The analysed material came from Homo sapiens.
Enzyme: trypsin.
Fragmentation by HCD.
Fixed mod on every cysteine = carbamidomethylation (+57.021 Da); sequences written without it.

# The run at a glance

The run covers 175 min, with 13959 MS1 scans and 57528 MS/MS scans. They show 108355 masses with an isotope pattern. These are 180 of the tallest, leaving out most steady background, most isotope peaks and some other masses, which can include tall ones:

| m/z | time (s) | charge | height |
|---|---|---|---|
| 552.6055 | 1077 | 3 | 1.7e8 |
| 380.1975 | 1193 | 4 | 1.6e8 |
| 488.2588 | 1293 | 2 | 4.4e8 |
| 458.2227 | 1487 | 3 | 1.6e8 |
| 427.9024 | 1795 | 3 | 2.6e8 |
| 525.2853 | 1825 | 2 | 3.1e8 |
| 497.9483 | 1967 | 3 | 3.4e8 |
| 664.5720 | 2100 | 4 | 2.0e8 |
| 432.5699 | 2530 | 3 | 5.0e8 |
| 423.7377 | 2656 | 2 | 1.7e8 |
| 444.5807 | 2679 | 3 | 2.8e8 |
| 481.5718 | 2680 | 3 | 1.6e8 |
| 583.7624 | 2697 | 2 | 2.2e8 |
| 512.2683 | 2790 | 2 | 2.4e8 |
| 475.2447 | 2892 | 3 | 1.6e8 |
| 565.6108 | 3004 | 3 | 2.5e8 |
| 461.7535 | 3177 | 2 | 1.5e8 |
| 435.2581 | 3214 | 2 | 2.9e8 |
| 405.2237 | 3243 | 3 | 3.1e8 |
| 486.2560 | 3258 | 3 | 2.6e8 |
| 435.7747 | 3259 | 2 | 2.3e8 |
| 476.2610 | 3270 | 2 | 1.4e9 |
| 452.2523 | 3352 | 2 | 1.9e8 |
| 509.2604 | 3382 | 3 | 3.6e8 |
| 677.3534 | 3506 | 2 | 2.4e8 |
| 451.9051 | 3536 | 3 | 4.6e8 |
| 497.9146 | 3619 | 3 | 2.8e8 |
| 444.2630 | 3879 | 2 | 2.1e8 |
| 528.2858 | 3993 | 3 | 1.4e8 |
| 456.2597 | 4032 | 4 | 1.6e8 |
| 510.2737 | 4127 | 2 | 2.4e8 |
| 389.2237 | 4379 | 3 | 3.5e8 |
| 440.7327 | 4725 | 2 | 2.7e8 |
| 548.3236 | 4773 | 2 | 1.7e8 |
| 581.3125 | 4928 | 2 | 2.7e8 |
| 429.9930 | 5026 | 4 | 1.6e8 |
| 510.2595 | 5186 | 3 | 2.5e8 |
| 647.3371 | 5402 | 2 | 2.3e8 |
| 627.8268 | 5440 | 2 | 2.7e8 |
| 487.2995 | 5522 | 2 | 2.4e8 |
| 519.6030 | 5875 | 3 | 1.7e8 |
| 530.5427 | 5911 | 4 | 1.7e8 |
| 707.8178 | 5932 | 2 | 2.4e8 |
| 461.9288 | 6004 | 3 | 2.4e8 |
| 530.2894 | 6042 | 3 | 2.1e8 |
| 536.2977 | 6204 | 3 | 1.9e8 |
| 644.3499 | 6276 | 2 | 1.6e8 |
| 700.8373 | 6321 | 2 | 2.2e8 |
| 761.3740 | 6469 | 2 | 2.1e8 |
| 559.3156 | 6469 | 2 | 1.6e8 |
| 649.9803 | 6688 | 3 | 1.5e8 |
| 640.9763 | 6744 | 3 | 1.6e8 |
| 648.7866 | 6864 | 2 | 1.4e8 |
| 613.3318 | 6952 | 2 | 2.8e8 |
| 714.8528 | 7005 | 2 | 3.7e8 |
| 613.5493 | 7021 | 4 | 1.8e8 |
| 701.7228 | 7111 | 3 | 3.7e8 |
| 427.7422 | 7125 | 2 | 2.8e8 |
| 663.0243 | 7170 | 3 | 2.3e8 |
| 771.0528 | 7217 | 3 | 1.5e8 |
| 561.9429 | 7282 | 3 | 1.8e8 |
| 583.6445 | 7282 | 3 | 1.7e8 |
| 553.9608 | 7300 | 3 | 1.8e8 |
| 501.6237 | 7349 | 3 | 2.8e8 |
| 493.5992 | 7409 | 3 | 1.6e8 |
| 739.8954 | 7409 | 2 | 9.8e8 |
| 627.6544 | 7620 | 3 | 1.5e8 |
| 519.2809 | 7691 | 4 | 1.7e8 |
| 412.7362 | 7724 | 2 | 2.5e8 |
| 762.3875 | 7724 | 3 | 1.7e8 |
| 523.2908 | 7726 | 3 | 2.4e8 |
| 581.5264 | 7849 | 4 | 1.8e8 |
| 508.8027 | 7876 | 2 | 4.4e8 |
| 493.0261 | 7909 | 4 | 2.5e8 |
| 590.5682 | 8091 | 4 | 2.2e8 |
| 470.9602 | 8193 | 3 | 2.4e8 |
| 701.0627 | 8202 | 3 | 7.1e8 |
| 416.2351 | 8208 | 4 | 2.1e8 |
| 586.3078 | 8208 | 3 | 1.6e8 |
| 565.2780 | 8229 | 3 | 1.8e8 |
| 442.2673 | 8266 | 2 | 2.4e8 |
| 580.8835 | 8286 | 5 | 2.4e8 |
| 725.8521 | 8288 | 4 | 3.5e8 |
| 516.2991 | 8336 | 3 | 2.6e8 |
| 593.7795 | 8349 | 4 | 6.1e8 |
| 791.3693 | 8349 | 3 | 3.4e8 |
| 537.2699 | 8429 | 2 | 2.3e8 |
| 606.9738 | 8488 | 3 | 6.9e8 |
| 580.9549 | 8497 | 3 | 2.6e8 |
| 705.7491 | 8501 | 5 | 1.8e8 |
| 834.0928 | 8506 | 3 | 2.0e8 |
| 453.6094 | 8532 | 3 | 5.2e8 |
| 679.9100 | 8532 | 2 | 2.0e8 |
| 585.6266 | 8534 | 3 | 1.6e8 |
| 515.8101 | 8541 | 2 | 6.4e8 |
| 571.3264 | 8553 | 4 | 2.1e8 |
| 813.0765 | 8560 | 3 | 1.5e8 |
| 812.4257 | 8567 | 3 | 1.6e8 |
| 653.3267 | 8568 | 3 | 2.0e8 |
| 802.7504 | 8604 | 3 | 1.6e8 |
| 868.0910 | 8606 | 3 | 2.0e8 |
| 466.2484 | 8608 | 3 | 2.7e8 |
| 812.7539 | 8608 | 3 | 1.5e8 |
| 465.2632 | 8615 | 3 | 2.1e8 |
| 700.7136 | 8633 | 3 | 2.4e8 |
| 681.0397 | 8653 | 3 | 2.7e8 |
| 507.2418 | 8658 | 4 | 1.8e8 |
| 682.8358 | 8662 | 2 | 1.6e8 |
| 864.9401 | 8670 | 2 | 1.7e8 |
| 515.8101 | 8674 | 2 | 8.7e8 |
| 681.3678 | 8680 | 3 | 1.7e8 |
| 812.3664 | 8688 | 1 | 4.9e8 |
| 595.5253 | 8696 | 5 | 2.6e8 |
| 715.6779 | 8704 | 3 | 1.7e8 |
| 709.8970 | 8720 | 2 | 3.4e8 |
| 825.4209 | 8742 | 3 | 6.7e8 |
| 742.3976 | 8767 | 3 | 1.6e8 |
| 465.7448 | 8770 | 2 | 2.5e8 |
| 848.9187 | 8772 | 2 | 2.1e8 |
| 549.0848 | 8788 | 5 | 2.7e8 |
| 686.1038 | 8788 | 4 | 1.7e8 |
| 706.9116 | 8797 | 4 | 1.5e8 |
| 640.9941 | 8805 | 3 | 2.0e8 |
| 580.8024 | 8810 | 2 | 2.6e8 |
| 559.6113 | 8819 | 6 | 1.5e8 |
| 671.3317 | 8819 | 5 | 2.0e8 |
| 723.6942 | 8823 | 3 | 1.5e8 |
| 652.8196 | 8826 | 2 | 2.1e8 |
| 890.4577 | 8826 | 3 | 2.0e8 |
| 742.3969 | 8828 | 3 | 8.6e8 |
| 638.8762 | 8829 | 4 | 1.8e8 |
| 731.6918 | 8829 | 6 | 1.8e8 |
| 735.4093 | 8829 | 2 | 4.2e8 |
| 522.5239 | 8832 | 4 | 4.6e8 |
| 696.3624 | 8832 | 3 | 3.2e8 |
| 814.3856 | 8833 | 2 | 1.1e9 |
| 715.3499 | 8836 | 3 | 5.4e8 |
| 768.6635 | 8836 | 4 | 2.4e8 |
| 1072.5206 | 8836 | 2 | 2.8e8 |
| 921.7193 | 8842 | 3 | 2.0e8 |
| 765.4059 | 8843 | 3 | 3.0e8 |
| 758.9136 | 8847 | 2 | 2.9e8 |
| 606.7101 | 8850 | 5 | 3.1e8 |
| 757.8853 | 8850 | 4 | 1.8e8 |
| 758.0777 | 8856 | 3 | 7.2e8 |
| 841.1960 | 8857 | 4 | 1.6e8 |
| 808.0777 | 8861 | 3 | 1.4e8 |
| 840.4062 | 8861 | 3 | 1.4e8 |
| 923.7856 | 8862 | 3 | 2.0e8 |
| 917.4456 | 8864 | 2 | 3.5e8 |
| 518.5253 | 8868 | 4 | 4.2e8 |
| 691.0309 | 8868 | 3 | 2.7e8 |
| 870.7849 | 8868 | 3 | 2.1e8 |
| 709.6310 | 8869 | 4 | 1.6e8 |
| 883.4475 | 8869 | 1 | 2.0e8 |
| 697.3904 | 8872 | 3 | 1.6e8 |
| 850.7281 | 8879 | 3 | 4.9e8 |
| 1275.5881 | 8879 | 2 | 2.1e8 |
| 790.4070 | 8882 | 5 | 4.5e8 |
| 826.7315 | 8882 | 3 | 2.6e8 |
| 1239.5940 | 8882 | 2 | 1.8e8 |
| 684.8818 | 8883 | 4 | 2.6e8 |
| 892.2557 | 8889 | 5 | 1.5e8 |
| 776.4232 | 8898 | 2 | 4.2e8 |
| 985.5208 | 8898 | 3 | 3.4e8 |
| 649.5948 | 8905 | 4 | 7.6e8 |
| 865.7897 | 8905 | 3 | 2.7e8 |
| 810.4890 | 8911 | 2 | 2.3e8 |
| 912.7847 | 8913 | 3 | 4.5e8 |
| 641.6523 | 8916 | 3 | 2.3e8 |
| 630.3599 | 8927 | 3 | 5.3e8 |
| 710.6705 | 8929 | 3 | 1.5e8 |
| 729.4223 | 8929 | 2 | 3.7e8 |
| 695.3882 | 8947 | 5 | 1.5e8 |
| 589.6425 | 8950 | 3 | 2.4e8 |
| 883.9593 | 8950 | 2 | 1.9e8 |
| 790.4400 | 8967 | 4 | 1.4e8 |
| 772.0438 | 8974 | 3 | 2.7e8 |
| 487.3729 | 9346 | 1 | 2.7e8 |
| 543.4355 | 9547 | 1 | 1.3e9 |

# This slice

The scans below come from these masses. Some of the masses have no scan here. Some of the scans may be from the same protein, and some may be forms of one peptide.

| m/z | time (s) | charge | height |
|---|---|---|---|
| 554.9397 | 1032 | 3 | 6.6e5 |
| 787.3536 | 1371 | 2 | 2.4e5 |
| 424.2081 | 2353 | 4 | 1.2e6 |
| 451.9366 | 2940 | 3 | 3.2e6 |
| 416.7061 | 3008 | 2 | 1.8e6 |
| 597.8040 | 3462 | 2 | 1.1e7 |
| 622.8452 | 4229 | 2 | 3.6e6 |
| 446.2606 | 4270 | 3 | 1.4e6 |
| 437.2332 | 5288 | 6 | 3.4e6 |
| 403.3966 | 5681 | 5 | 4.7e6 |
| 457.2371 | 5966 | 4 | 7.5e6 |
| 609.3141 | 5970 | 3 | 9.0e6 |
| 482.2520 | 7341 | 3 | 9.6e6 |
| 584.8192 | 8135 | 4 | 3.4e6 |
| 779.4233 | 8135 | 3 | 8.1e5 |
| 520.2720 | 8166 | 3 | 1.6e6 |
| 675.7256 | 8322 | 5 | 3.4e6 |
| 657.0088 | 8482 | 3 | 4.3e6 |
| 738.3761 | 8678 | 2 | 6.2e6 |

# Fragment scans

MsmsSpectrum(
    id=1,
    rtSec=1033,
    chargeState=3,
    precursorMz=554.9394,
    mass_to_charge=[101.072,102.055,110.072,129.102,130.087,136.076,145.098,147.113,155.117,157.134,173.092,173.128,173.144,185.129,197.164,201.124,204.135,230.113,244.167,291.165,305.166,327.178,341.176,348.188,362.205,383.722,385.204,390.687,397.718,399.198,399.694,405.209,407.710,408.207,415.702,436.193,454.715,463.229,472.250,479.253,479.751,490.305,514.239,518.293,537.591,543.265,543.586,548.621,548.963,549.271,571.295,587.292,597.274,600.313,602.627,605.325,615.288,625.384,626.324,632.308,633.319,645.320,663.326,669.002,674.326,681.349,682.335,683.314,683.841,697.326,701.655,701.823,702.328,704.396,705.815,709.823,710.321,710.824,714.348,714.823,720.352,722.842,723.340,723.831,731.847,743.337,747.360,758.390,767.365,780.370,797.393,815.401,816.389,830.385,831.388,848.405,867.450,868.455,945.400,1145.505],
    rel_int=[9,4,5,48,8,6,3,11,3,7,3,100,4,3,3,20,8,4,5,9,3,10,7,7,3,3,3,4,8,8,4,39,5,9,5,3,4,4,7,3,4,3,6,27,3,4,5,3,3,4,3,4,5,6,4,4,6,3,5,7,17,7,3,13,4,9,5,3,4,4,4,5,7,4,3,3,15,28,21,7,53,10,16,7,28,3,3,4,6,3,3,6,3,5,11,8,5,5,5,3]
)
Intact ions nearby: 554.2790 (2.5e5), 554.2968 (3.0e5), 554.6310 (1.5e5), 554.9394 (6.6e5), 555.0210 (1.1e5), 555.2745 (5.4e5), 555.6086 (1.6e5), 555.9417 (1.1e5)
Proposed peptide: SIDRQNTQSDIGGSGK
Estimated probability: 99%
Identified fragments: 173.128 = a2+, 720.352 = y8+, 129.102 = y1-H2O+, 405.209 = y5+, 731.847 = y14++, 518.293 = y6+, 714.348 = b6+, 201.124 = b2+, 633.319 = y7+, 723.340 = y14-NH3++, 831.388 = y9-NH3+, 147.113 = y1+, 722.842 = y14-H2O++, 408.207 = b7++, 291.165 = y3+, 101.072 = imm Q, 399.198 = b7-H2O++, 204.135 = y2+, 848.405 = y9+, 130.087 = y1-NH3+, 472.250 = b4+, 348.188 = y4+, 815.401 = b7+, 600.313 = b5+, 514.239 = DRQN internal, 415.702 = y9-H2O++, 697.326 = b6-NH3+, 399.694 = b7-NH3++, 674.326 = y13++, 230.113 = TQ internal, 549.271 = precursor-NH3+++, 463.229 = b8-H2O++, 797.393 = b7-H2O+, 1145.505 = b10+

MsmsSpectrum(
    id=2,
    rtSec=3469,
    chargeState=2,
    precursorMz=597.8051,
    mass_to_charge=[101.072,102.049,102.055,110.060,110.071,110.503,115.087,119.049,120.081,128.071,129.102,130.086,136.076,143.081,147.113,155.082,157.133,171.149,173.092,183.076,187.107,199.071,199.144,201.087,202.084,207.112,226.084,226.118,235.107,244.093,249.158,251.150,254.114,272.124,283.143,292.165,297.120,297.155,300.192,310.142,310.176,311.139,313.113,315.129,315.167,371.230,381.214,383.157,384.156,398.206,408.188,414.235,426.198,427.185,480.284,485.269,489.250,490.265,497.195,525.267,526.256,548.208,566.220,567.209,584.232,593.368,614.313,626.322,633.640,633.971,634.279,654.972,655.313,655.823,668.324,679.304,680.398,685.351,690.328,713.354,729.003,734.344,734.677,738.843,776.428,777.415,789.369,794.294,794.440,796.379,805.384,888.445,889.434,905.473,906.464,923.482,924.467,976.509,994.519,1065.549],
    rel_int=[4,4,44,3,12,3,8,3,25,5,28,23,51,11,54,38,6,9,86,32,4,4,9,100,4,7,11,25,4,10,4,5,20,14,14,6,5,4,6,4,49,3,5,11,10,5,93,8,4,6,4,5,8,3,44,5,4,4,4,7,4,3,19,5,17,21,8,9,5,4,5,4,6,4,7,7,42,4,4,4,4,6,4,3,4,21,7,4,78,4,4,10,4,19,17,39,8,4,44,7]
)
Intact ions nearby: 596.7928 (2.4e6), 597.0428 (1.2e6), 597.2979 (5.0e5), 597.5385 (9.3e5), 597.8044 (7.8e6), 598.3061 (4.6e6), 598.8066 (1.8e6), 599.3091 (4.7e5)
Proposed peptide: EAAENSLVAYK
Estimated probability: 99%
Identified fragments: 201.087 = b2+, 381.214 = y3+, 173.092 = a2+, 794.440 = y7+, 147.113 = y1+, 136.076 = imm Y, 310.176 = y2+, 480.284 = y4+, 102.055 = a1+, 994.519 = y9+, 680.398 = y6+, 923.482 = y8+, 183.076 = b2-H2O+, 129.102 = y1-H2O+, 130.086 = y1-NH3+, 593.368 = y5+, 777.415 = y7-NH3+, 254.114 = b3-H2O+, 905.473 = y8-H2O+, 584.232 = b6-H2O+, 906.464 = y8-NH3+, 272.124 = b3+, 143.081 = AA internal, 226.084 = EN-H2O internal, 315.129 = AEN internal, 315.167 = NSL internal, 244.093 = EN internal, 115.087 = AA-CO internal, 383.157 = b4-H2O+, 1065.549 = y10+, 207.112 = AY-CO internal, 300.192 = SLV internal, 292.165 = y2-H2O+, 371.230 = SLVA internal, 297.120 = AEN-H2O internal, 414.235 = NSLV internal, 776.428 = y7-H2O+, 489.250 = y9-NH3++, 202.084 = NS internal, 497.195 = b5-H2O+, 976.509 = y9-H2O+, 796.379 = b8-H2O+, 235.107 = AY internal, 297.155 = NSL-H2O internal

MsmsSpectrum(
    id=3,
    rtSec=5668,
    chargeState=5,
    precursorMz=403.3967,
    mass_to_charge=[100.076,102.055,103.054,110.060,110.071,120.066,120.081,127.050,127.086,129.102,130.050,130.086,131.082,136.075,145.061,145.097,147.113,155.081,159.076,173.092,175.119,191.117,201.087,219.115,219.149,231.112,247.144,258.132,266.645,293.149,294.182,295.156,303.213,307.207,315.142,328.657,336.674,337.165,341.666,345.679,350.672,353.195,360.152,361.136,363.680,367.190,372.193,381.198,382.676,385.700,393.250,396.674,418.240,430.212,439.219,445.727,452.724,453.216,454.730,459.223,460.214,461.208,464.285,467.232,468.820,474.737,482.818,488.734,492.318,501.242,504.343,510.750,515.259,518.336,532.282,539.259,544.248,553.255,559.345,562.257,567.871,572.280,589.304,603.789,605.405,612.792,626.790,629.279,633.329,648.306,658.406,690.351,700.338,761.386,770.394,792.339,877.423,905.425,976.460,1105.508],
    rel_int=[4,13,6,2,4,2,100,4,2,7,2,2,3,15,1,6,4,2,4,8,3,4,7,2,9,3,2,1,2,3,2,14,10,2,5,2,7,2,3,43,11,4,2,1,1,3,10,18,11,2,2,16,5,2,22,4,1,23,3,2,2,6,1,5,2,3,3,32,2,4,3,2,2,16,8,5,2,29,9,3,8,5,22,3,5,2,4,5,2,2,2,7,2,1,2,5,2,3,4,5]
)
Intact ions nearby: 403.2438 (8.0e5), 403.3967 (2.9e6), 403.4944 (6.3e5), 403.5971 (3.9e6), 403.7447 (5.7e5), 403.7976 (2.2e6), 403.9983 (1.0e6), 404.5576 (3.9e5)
Proposed peptide: GDYHRYLAEFATGNDRK
Estimated probability: 99%
Identified fragments: 120.081 = imm F, 345.679 = y6++, 488.734 = b8++, 553.255 = b9++, 453.216 = b7++, 589.304 = y5+, 381.198 = y7++, 396.674 = b6++, 136.075 = imm Y, 295.156 = y5++, 102.055 = imm E, 372.193 = y7-H2O++, 303.213 = y2+, 173.092 = AT internal, 532.282 = y4+, 336.674 = y6-H2O++, 690.351 = y6+, 129.102 = y1-H2O+, 201.087 = AE internal, 145.097 = AT-CO internal, 315.142 = b5++, 418.240 = y3+, 629.279 = b5+, 1105.508 = b9+, 572.280 = y5-NH3+, 792.339 = b6+, 147.113 = y1+, 626.790 = b10++, 445.727 = y8-H2O++, 110.071 = imm H, 976.460 = b8+, 159.076 = TG internal, 905.425 = b7+, 454.730 = y8++, 131.082 = TG-CO internal, 515.259 = y4-NH3+, 130.086 = y1-NH3+, 544.248 = b9-H2O++, 337.165 = y6-NH3++, 155.081 = AT-H2O internal, 266.645 = y4++, 258.132 = y4-NH3++, 145.061 = a2+, 761.386 = y7+

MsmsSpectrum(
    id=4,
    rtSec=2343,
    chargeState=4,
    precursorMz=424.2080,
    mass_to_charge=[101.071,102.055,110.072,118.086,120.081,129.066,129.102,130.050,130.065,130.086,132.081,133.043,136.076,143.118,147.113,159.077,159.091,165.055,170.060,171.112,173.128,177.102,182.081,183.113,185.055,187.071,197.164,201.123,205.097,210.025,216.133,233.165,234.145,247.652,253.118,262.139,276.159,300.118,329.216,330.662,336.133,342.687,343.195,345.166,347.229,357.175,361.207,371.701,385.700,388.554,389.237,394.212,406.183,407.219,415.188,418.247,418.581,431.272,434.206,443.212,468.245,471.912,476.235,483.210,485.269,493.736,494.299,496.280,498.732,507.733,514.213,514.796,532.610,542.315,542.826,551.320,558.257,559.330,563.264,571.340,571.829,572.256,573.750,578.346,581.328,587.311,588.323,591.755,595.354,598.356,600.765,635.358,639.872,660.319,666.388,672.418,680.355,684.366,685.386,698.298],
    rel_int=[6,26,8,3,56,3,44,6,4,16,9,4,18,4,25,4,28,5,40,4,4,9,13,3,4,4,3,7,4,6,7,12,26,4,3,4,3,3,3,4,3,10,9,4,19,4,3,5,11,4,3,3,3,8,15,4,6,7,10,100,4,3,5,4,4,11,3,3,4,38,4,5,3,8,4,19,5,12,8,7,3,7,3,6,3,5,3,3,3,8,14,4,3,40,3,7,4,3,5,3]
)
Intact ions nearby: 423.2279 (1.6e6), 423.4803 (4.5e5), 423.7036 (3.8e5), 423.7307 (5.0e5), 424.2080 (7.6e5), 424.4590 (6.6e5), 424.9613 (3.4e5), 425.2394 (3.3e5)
Proposed peptide: ARREAGEDEEGFLSK
Estimated probability: 99%
Identified fragments: 443.212 = b8++, 120.081 = imm F, 129.102 = y1-H2O+, 507.733 = b9++, 102.055 = imm E, 234.145 = y2+, 147.113 = y1+, 551.320 = y5+, 347.229 = y3+, 130.086 = y1-NH3+, 600.765 = b11++, 385.700 = b7++, 434.206 = b8-H2O++, 572.256 = b10++, 216.133 = y2-H2O+, 498.732 = b9-H2O++, 247.652 = y4++, 680.355 = y6+, 494.299 = y4+, 276.159 = y5++, 329.216 = y3-H2O+, 591.755 = b11-H2O++

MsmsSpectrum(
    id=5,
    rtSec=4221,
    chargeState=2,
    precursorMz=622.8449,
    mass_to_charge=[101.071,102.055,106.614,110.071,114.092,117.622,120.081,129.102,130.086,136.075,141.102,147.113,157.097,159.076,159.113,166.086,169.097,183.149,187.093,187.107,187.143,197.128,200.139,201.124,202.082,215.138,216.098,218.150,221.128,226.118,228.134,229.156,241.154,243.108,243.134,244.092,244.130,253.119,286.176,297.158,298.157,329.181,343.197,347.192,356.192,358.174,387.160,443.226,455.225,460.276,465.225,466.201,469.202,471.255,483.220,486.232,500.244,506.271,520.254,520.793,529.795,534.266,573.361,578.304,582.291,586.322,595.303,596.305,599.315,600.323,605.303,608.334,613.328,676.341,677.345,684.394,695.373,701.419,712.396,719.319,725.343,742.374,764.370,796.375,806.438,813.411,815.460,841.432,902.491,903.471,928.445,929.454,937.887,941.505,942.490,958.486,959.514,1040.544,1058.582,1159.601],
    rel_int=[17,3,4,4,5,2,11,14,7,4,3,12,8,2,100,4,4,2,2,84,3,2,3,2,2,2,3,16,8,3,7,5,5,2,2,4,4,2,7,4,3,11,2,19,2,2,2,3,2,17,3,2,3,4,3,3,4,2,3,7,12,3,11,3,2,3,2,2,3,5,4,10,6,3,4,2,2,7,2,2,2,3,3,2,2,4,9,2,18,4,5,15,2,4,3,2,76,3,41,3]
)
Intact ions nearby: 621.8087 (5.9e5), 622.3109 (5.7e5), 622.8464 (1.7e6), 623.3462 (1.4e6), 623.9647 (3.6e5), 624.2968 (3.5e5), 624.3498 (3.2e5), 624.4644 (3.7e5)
Proposed peptide: SVVGSNQLIEAK
Estimated probability: 99%
Identified fragments: 159.113 = a2+, 187.107 = b2+, 959.514 = y9+, 1058.582 = y10+, 347.192 = y3+, 902.491 = y8+, 101.071 = imm Q, 460.276 = y4+, 218.150 = y2+, 129.102 = y1-H2O+, 147.113 = y1+, 529.795 = y10++, 329.181 = y3-H2O+, 573.361 = y5+, 815.460 = y7+, 157.097 = VG internal, 286.176 = b3+, 520.793 = y10-H2O++, 701.419 = y6+, 130.086 = y1-NH3+, 941.505 = y9-H2O+, 471.255 = y9-H2O++, 244.130 = VGS internal, 169.097 = b2-H2O+, 942.490 = y9-NH3+, 200.139 = y2-H2O+, 443.226 = SNQL internal, 226.118 = VGS-H2O internal, 102.055 = imm E, 201.124 = y2-NH3+, 684.394 = y6-NH3+, 387.160 = GSNQ internal, 358.174 = VGSN internal, 215.138 = IE-CO internal, 243.108 = NQ internal, 202.082 = SN internal, 356.192 = NQL internal, 243.134 = IE internal, 343.197 = b4+

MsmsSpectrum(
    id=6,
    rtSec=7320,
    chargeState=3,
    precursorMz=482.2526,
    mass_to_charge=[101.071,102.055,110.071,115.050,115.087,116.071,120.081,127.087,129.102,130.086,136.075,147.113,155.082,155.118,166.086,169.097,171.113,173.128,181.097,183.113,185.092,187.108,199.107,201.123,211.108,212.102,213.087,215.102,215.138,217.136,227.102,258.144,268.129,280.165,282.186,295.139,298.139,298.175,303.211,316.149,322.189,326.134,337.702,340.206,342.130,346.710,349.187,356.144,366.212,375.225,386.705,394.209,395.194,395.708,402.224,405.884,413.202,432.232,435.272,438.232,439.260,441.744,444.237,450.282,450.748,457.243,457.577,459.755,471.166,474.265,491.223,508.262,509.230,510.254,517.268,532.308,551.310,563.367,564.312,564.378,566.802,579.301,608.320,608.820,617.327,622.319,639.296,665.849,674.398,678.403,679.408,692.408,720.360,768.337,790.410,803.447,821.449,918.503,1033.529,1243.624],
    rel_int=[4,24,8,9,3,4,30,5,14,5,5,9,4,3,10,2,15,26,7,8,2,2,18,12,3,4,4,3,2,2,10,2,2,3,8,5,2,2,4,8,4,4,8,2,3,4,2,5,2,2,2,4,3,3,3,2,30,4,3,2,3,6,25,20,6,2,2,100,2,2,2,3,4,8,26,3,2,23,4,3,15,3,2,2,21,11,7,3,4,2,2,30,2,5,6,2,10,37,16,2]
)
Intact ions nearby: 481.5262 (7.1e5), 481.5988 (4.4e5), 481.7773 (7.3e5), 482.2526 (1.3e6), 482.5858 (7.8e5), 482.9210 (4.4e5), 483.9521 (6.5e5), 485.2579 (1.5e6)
Proposed peptide: GGPTVDPEELFRK
Estimated probability: 99%
Identified fragments: 459.755 = y7++, 918.503 = y7+, 413.202 = PTVD internal, 692.408 = y5+, 120.081 = imm F, 517.268 = y8++, 173.128 = TV-CO internal, 444.237 = y11+++, 102.055 = imm E, 563.367 = y4+, 617.327 = y10++, 450.282 = y3+, 199.107 = PT internal, 1033.529 = y8+, 566.802 = y9++, 171.113 = PT-CO internal, 129.102 = y1-H2O+, 201.123 = TV internal, 227.102 = PE internal, 821.449 = y6+, 115.050 = b2+, 147.113 = y1+, 316.149 = TVD internal, 510.254 = PTVDP internal, 183.113 = TV-H2O internal, 337.702 = y5-H2O++, 282.186 = y4++, 181.097 = PT-H2O internal, 639.296 = PTVDPE internal, 450.748 = y7-H2O++, 356.144 = PEE internal, 130.086 = y1-NH3+, 295.139 = b4-H2O+, 127.087 = GP-CO internal, 303.211 = y2+, 155.082 = GP internal, 346.710 = y5++, 394.209 = b5-H2O+, 213.087 = DP internal, 212.102 = b3+, 674.398 = y5-H2O+, 509.230 = b6-H2O+, 280.165 = PTV-H2O internal, 342.130 = DPE internal, 215.102 = VD internal, 665.849 = y11++, 508.262 = y8-H2O++, 402.224 = y6-H2O++, 608.820 = y10-H2O++ M+1, 185.092 = DP-CO internal, 608.320 = y10-H2O++, 187.108 = VD-CO internal, 298.175 = PTV internal, 298.139 = TVD-H2O internal, 803.447 = y6-H2O+

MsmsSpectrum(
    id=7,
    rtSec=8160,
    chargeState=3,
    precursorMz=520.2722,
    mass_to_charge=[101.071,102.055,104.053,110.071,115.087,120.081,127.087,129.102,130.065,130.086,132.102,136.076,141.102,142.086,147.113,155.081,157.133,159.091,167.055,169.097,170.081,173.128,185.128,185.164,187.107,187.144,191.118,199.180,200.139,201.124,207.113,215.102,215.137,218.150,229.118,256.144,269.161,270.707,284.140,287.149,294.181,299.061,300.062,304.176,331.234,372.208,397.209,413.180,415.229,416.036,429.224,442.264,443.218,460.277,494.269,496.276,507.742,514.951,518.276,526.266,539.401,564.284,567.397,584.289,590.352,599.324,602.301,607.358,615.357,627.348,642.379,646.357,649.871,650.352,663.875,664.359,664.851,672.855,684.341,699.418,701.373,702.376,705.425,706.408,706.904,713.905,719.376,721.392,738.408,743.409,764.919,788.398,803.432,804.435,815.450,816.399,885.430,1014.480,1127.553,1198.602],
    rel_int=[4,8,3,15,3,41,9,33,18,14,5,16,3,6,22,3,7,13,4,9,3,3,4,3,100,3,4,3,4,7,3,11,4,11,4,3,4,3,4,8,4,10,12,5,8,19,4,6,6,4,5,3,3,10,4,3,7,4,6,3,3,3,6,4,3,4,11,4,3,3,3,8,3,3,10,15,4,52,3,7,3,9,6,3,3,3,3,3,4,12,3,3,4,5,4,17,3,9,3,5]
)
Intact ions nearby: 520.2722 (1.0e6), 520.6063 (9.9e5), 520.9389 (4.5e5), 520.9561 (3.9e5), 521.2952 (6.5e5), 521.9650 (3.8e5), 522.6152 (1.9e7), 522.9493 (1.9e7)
Proposed peptide: DVFRPSNPWELAK
Estimated probability: 99%
Identified fragments: 187.107 = a2+, 672.855 = y11++, 120.081 = imm F, 129.102 = y1-H2O+, 147.113 = y1+, 372.208 = y6++, 816.399 = b7+, 130.086 = y1-NH3+, 159.091 = imm W, 743.409 = y6+, 218.150 = y2+, 215.102 = b2+, 460.277 = y4+, 331.234 = y3+, 102.055 = imm E, 646.357 = y5+, 201.124 = y2-NH3+, 157.133 = LA-CO internal, 413.180 = PWE internal, 518.276 = b4+, 304.176 = FR internal, 599.324 = y10++, 185.128 = LA internal, 200.139 = y2-H2O+, 284.140 = PW internal, 526.266 = PWEL internal, 256.144 = PW-CO internal, 442.264 = y4-H2O+, 684.341 = b6-H2O+

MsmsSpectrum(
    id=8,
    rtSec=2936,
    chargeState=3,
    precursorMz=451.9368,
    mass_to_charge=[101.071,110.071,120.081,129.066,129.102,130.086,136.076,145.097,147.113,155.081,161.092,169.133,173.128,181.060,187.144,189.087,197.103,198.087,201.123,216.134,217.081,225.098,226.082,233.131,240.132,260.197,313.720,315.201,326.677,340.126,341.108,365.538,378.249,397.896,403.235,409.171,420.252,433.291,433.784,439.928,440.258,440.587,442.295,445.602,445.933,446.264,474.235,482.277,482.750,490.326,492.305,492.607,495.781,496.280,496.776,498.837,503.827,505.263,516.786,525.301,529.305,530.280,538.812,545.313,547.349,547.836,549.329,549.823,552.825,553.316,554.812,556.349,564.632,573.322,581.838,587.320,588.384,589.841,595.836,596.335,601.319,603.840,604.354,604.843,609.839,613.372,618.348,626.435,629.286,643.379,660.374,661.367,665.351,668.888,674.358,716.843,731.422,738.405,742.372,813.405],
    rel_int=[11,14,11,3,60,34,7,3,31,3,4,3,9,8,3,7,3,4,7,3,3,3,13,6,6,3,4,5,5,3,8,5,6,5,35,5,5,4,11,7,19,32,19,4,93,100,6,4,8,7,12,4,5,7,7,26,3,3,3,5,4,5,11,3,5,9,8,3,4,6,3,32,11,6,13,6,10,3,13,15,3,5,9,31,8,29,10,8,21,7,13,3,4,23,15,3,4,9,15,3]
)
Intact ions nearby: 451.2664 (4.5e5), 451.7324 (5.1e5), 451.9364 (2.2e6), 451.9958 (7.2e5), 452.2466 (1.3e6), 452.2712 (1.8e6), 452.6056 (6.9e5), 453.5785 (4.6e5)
Proposed peptide: QNDLTRPRILK
Estimated probability: 99%
Identified fragments: 446.264 = precursor-NH3+++, 445.933 = precursor-H2O+++, 129.102 = y1-H2O+, 130.086 = y1-NH3+, 556.349 = y9++, 147.113 = y1+, 613.372 = y10++, 498.837 = y8++, 442.295 = y7++, 596.335 = b10-NH3++ M+1, 595.836 = b10-NH3++, 226.082 = b2-NH3+, 101.071 = a1+, 433.784 = y7-NH3++, 604.354 = b10++, 547.836 = y9-NH3++, 626.435 = y5+, 482.750 = b8-NH3++, 341.108 = b3-NH3+, 490.326 = y8-NH3++, 547.349 = y9-H2O++, 433.291 = y7-H2O++, 313.720 = y5++, 225.098 = b2-H2O+, 340.126 = b3-H2O+, 260.197 = y2+, 187.144 = y3++

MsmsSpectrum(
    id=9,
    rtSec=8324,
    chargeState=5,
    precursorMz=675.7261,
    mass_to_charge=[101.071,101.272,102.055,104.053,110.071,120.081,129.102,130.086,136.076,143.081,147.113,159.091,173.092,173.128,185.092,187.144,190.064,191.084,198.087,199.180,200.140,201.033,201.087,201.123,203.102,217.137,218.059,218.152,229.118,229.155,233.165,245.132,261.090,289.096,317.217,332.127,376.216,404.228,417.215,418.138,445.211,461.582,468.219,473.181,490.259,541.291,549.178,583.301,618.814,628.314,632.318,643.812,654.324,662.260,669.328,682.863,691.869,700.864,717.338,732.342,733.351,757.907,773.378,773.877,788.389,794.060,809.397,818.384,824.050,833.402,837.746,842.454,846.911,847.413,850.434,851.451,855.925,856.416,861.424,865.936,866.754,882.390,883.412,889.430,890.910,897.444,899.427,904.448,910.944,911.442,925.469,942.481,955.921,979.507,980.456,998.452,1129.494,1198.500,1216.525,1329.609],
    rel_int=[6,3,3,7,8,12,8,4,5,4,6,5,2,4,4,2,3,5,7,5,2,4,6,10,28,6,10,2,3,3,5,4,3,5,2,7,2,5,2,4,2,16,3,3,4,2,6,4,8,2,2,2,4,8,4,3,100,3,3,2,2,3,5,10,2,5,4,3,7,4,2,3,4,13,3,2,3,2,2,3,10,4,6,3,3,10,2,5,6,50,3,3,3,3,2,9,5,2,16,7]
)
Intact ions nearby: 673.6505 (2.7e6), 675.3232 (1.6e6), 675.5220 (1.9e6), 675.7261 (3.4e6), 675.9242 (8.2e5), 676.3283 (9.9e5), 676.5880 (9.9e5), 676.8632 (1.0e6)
Proposed peptide: GCAEMIISMDSSQIHSKDPRYGASPLHWAK at M+2
Estimated probability: 98%
Identified fragments: 691.869 = y12++, 461.582 = y12+++, 201.123 = y2-NH3+, 866.754 = y23+++, 218.059 = b2+, 110.071 = imm H, 129.102 = y1-H2O+, 662.260 = b6+, 104.053 = imm M, 332.127 = AEM internal, 549.178 = b5+, 101.071 = imm Q, 147.113 = y1+, 159.091 = imm W, 404.228 = y3+, 904.448 = y24+++, 794.060 = y21+++, 136.076 = imm Y, 289.096 = b3+, 418.138 = b4+, 130.086 = y1-NH3+, 102.055 = imm E, 682.863 = y12-H2O++, 925.469 = y16++, 468.219 = HSKD internal, 190.064 = a2+, 200.140 = y2-H2O+, 218.152 = y2+, 541.291 = y4+, 632.318 = PRYGAS internal, 445.211 = AEMI internal, 837.746 = y22+++, 376.216 = y6++

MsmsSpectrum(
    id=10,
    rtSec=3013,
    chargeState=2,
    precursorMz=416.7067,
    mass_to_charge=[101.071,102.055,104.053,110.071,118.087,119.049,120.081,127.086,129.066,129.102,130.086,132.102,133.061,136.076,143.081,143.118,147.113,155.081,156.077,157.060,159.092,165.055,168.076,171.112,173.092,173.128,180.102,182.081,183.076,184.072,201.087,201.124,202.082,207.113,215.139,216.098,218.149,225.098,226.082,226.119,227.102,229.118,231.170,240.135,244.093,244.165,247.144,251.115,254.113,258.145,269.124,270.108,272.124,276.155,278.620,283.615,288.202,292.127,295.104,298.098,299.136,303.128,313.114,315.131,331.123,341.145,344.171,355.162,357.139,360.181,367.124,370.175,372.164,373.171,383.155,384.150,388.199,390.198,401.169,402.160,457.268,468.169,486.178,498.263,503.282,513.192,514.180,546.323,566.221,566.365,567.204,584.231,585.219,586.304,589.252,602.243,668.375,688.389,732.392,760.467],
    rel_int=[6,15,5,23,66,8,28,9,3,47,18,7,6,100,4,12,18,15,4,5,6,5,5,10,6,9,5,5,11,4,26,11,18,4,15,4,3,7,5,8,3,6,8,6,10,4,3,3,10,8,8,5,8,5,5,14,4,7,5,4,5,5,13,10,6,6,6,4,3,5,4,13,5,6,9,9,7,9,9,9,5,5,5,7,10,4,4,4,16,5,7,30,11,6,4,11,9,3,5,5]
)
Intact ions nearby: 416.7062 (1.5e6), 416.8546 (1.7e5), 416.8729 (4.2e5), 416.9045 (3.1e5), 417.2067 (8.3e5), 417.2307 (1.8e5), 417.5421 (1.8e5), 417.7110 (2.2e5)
Against scan 2, this peptide measures about 362.20 Da lighter. Recurring here: scan 2's b2+ and b3+. Shifted by that mass: that scan's y4+ to 118.087 (y1+ here), y5+ to 231.170 (y2+ here).
Proposed peptide: EAAENSLV
Estimated probability: 98%
Identified fragments: 118.087 = y1+, 584.231 = b6-H2O+, 201.087 = b2+, 102.055 = a1+, 313.114 = ENS-H2O internal, 602.243 = b6+, 183.076 = b2-H2O+, 585.219 = b6-NH3+, 254.113 = b3-H2O+, 315.131 = AEN internal, 383.155 = b4-H2O+, 402.160 = AENS internal, 401.169 = b4+, 231.170 = y2+, 272.124 = b3+, 331.123 = ENS internal, 373.171 = a4+, 173.092 = a2+

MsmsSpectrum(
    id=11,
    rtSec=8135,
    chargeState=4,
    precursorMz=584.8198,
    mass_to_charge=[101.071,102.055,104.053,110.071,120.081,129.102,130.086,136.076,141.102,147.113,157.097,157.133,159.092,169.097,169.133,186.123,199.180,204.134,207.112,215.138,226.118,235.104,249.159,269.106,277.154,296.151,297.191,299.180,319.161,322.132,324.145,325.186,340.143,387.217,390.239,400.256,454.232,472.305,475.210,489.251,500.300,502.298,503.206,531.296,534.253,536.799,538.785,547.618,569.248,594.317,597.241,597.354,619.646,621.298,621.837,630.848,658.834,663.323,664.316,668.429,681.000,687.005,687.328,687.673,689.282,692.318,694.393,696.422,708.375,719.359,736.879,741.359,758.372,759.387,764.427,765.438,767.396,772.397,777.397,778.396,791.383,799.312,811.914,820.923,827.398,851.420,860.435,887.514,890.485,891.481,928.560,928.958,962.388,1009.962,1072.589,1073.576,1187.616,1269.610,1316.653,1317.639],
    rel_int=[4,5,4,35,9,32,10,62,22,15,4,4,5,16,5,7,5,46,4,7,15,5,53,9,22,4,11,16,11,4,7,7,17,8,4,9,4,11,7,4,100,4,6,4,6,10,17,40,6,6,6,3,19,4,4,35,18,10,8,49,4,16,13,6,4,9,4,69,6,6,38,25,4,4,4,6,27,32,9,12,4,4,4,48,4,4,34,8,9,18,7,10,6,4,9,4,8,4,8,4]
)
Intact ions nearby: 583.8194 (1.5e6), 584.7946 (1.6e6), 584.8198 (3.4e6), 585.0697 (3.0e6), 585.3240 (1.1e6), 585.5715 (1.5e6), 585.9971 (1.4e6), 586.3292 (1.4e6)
Proposed peptide: RVMIPVPAGVEDGQTVRMPVGK
Estimated probability: 99%
Identified fragments: 500.300 = b4+, 696.422 = b6+, 668.429 = a6+, 820.923 = y16++, 204.134 = y2+, 547.618 = y16+++, 736.879 = y14++, 772.397 = y15++, 129.102 = y1-H2O+, 767.396 = b15-NH3++, 141.102 = PA-CO internal, 658.834 = y12++, 169.097 = PA internal, 299.180 = b5++, 147.113 = y1+, 226.118 = PAG internal, 472.305 = a4+, 130.086 = y1-NH3+, 536.799 = y10++, 120.081 = b2-NH3++, 400.256 = y4+, 1072.589 = y10+, 1187.616 = y11+, 1316.653 = y12+, 387.217 = b3+, 887.514 = y8+, 325.186 = VPAG internal, 186.123 = y2-H2O+, 708.375 = y13++, 594.317 = y11++, 102.055 = imm E, 811.914 = y16-H2O++, 104.053 = imm M, 454.232 = PAGVE internal, 101.071 = imm Q, 531.296 = y5+, 157.097 = GV internal, 597.354 = b5+

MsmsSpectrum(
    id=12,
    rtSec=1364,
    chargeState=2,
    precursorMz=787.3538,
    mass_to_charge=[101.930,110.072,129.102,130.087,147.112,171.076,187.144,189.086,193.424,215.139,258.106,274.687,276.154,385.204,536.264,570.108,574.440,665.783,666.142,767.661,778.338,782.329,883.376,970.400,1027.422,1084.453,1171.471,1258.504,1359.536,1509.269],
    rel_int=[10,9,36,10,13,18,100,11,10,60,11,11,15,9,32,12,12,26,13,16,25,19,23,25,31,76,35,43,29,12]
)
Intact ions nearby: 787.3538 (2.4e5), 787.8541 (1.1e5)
Proposed peptide: TLTSSGGSTMDSSAGSK
Estimated probability: 99%
Identified fragments: 187.144 = a2+, 1084.453 = y12+, 215.139 = b2+, 1258.504 = y14+, 129.102 = y1-H2O+, 1171.471 = y13+, 536.264 = y6+, 1027.422 = y11+, 1359.536 = y15+, 778.338 = precursor-H2O++, 970.400 = y10+, 883.376 = y9+, 782.329 = y8+, 171.076 = TS-H2O internal, 147.112 = y1+, 189.086 = TS internal, 130.087 = y1-NH3+, 385.204 = b4-H2O+

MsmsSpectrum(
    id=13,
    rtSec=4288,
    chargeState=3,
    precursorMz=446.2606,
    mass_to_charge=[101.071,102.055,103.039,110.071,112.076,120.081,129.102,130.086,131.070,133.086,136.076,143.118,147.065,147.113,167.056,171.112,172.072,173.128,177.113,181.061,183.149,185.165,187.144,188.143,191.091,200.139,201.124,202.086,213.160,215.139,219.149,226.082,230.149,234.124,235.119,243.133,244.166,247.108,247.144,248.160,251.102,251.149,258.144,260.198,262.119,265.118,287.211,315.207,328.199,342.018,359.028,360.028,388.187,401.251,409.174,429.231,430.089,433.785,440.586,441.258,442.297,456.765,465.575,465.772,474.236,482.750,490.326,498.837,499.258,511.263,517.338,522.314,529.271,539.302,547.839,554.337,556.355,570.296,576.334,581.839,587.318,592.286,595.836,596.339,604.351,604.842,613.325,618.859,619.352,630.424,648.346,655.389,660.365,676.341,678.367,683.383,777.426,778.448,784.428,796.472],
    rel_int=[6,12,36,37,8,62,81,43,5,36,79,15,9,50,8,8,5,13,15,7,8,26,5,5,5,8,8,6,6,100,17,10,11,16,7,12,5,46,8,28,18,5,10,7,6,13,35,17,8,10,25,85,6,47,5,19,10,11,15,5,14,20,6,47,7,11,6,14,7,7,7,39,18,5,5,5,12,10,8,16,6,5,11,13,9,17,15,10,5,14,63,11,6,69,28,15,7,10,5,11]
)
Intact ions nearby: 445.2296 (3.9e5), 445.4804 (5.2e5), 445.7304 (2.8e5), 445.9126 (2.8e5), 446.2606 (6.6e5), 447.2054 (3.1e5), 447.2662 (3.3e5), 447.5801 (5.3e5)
Compared with scan 8, this peptide measures about 17.03 Da lighter. The peaks in common include that scan's y1+, y2+, y3++, y7++, y8++ and y9++. Moved by the same mass, divided by the ion's charge: that scan's b10++ to 595.836.
Proposed peptide: (-17.03)-QNDLTRPRILK
Estimated probability: 90%
Identified fragments: 129.102 = y1-H2O+, 147.113 = y1+, 130.086 = y1-NH3+, 440.586 = precursor-NH3+++, 498.837 = y8++, 442.297 = y7++, 596.339 = b10++ M+1, 556.355 = y9++, 595.836 = b10++, 482.750 = b8++, 433.785 = y7-NH3++, 226.082 = b2+, 260.198 = y2+, 474.236 = b8-NH3++, 587.318 = b10-NH3++, 101.071 = imm Q, 490.326 = y8-NH3++, 539.302 = b9++, 547.839 = y9-NH3++, 187.144 = y3++

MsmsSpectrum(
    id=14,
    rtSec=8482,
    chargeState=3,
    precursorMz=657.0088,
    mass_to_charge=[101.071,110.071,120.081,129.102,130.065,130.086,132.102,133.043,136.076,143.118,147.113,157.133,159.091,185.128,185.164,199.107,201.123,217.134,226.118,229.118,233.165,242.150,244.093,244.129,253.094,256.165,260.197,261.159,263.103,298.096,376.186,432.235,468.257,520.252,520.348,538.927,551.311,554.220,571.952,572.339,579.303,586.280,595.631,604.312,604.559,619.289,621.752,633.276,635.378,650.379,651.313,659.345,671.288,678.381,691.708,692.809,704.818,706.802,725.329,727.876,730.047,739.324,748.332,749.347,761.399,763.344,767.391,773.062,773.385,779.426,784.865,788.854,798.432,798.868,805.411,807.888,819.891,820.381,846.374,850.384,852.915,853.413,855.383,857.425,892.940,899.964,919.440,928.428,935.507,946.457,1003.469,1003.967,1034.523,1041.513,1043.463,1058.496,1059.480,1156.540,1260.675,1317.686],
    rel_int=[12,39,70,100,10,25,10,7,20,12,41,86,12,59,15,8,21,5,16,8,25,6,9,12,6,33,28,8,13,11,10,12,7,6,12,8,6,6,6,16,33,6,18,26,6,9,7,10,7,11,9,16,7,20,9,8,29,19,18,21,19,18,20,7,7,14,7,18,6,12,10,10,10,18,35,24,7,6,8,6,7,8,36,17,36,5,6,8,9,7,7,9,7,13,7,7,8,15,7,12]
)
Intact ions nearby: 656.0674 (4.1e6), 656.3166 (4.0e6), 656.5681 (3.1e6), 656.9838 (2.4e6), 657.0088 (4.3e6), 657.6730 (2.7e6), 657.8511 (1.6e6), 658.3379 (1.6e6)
Proposed peptide: ALAVCHGPLDHYDFLIK
Estimated probability: 90%
Identified fragments: 129.102 = y1-H2O+, 157.133 = a2+, 120.081 = imm F, 185.128 = b2+, 147.113 = y1+, 110.071 = imm H, 892.940 = y15++, 256.165 = b3+, 260.197 = y2+, 130.086 = y1-NH3+, 807.888 = y13++, 727.876 = y12++, 136.076 = imm Y, 595.631 = y15+++, 798.868 = b14++, 725.329 = b13++, 857.425 = y14++, 659.345 = y11++, 1317.686 = y11+, 520.348 = y4+, 376.186 = DFL internal, 798.432 = y6+, 935.507 = y7+, 133.043 = imm C(cam), 468.257 = y7++, 1260.675 = y10+, 1034.523 = b10+, 635.378 = y5+, 571.952 = y14+++, 586.280 = b11++

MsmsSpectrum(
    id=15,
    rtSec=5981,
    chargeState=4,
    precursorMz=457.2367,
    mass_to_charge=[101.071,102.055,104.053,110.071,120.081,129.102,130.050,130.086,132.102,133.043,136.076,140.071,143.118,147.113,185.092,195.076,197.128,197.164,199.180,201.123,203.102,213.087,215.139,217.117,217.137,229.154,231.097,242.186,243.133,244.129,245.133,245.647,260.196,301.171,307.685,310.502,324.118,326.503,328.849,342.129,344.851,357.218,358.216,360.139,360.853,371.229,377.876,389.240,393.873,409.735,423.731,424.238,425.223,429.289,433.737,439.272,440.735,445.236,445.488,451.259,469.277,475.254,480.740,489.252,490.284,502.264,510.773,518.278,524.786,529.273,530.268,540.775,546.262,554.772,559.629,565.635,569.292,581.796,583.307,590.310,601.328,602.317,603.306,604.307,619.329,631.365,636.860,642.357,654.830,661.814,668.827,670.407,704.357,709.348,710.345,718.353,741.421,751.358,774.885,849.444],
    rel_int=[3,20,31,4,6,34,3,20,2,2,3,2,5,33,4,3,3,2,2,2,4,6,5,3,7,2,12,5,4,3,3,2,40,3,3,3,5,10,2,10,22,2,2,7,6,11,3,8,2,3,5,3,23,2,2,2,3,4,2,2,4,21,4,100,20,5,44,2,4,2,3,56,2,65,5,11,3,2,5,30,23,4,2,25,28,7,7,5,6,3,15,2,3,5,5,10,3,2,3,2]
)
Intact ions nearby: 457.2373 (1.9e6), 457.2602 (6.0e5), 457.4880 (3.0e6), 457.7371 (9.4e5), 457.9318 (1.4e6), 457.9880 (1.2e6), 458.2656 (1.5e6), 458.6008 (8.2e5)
Proposed peptide: MIREYRQMVETELK
Estimated probability: 99%
Identified fragments: 489.252 = b7++, 554.772 = b8++, 260.196 = y2+, 129.102 = y1-H2O+, 147.113 = y1+, 104.053 = imm M, 619.329 = y5+, 604.307 = b9++, 425.223 = b6++, 490.284 = y4+, 102.055 = imm E, 130.086 = y1-NH3+, 668.827 = b10++, 231.097 = ET internal, 565.635 = y13+++, 371.229 = y3-H2O+, 326.503 = b7+++, 342.129 = ETE-H2O internal, 389.240 = y3+, 360.139 = ETE internal, 217.137 = a2+, 213.087 = ET-H2O internal, 215.139 = EL-CO internal, 710.345 = b11-H2O++, 242.186 = y2-H2O+, 243.133 = EL internal, 480.740 = b7-NH3++, 203.102 = ET-CO internal, 245.133 = b2+, 101.071 = imm Q, 136.076 = imm Y, 245.647 = y4++, 546.262 = b8-NH3++, 849.444 = b6+

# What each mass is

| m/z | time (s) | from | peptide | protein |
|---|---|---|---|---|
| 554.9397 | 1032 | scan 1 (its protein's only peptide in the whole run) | SIDRQNTQSDIGGSGK | SIPA1L1 (rests on one peptide) |
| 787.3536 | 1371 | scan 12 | TLTSSGGSTMDSSAGSK | DNAJA3 |
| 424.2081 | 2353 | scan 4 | ARREAGEDEEGFLSK | DNAJA3 |
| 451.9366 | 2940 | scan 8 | QNDLTRPRILK | AFG1L |
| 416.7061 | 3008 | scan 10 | EAAENSLV | YWHAE |
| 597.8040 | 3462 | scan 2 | EAAENSLVAYK | YWHAE |
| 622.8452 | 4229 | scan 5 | SVVGSNQLIEAK | SEPTIN2 |
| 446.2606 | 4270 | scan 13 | (-17.03)-QNDLTRPRILK | AFG1L |
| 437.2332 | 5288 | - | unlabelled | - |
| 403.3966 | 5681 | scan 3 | GDYHRYLAEFATGNDRK | YWHAE |
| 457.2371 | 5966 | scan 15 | MIREYRQMVETELK | YWHAE |
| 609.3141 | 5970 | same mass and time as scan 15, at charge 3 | MIREYRQMVETELK | YWHAE |
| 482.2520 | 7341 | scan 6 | GGPTVDPEELFRK | DNAJA3 |
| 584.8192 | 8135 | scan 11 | RVMIPVPAGVEDGQTVRMPVGK | DNAJA3 |
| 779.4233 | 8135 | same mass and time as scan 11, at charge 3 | RVMIPVPAGVEDGQTVRMPVGK | DNAJA3 |
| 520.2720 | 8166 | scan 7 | DVFRPSNPWELAK | PLA2G6 |
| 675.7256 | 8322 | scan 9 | GCAEMIISMDSSQIHSKDPRYGASPLHWAK at M+2 | PLA2G6 |
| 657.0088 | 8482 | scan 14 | ALAVCHGPLDHYDFLIK | AFG1L |
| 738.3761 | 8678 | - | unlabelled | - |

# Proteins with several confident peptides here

- Scans 2, 3, 10 and 15: 4 peptides of 14-3-3 protein epsilon (YWHAE, P62258). These scans cover residues 81-94 and 126-153 of its 255 residues.
- Scans 4, 6, 11 and 12: 4 peptides of DnaJ homolog subfamily A member 3, mitochondrial (DNAJA3, Q96EY1). These scans cover residues 176-188, 303-324 and 442-473 of its 480 residues.
- Scans 7 and 9: 2 peptides of 85/88 kDa calcium-independent phospholipase A2 (PLA2G6, O60733). These scans cover residues 266-295 and 707-719 of its 806 residues.
- Scans 8, 13 and 14: 2 peptides of AFG1-like ATPase (AFG1L, Q8WV93). These scans cover residues 68-84 and 318-328 of its 481 residues.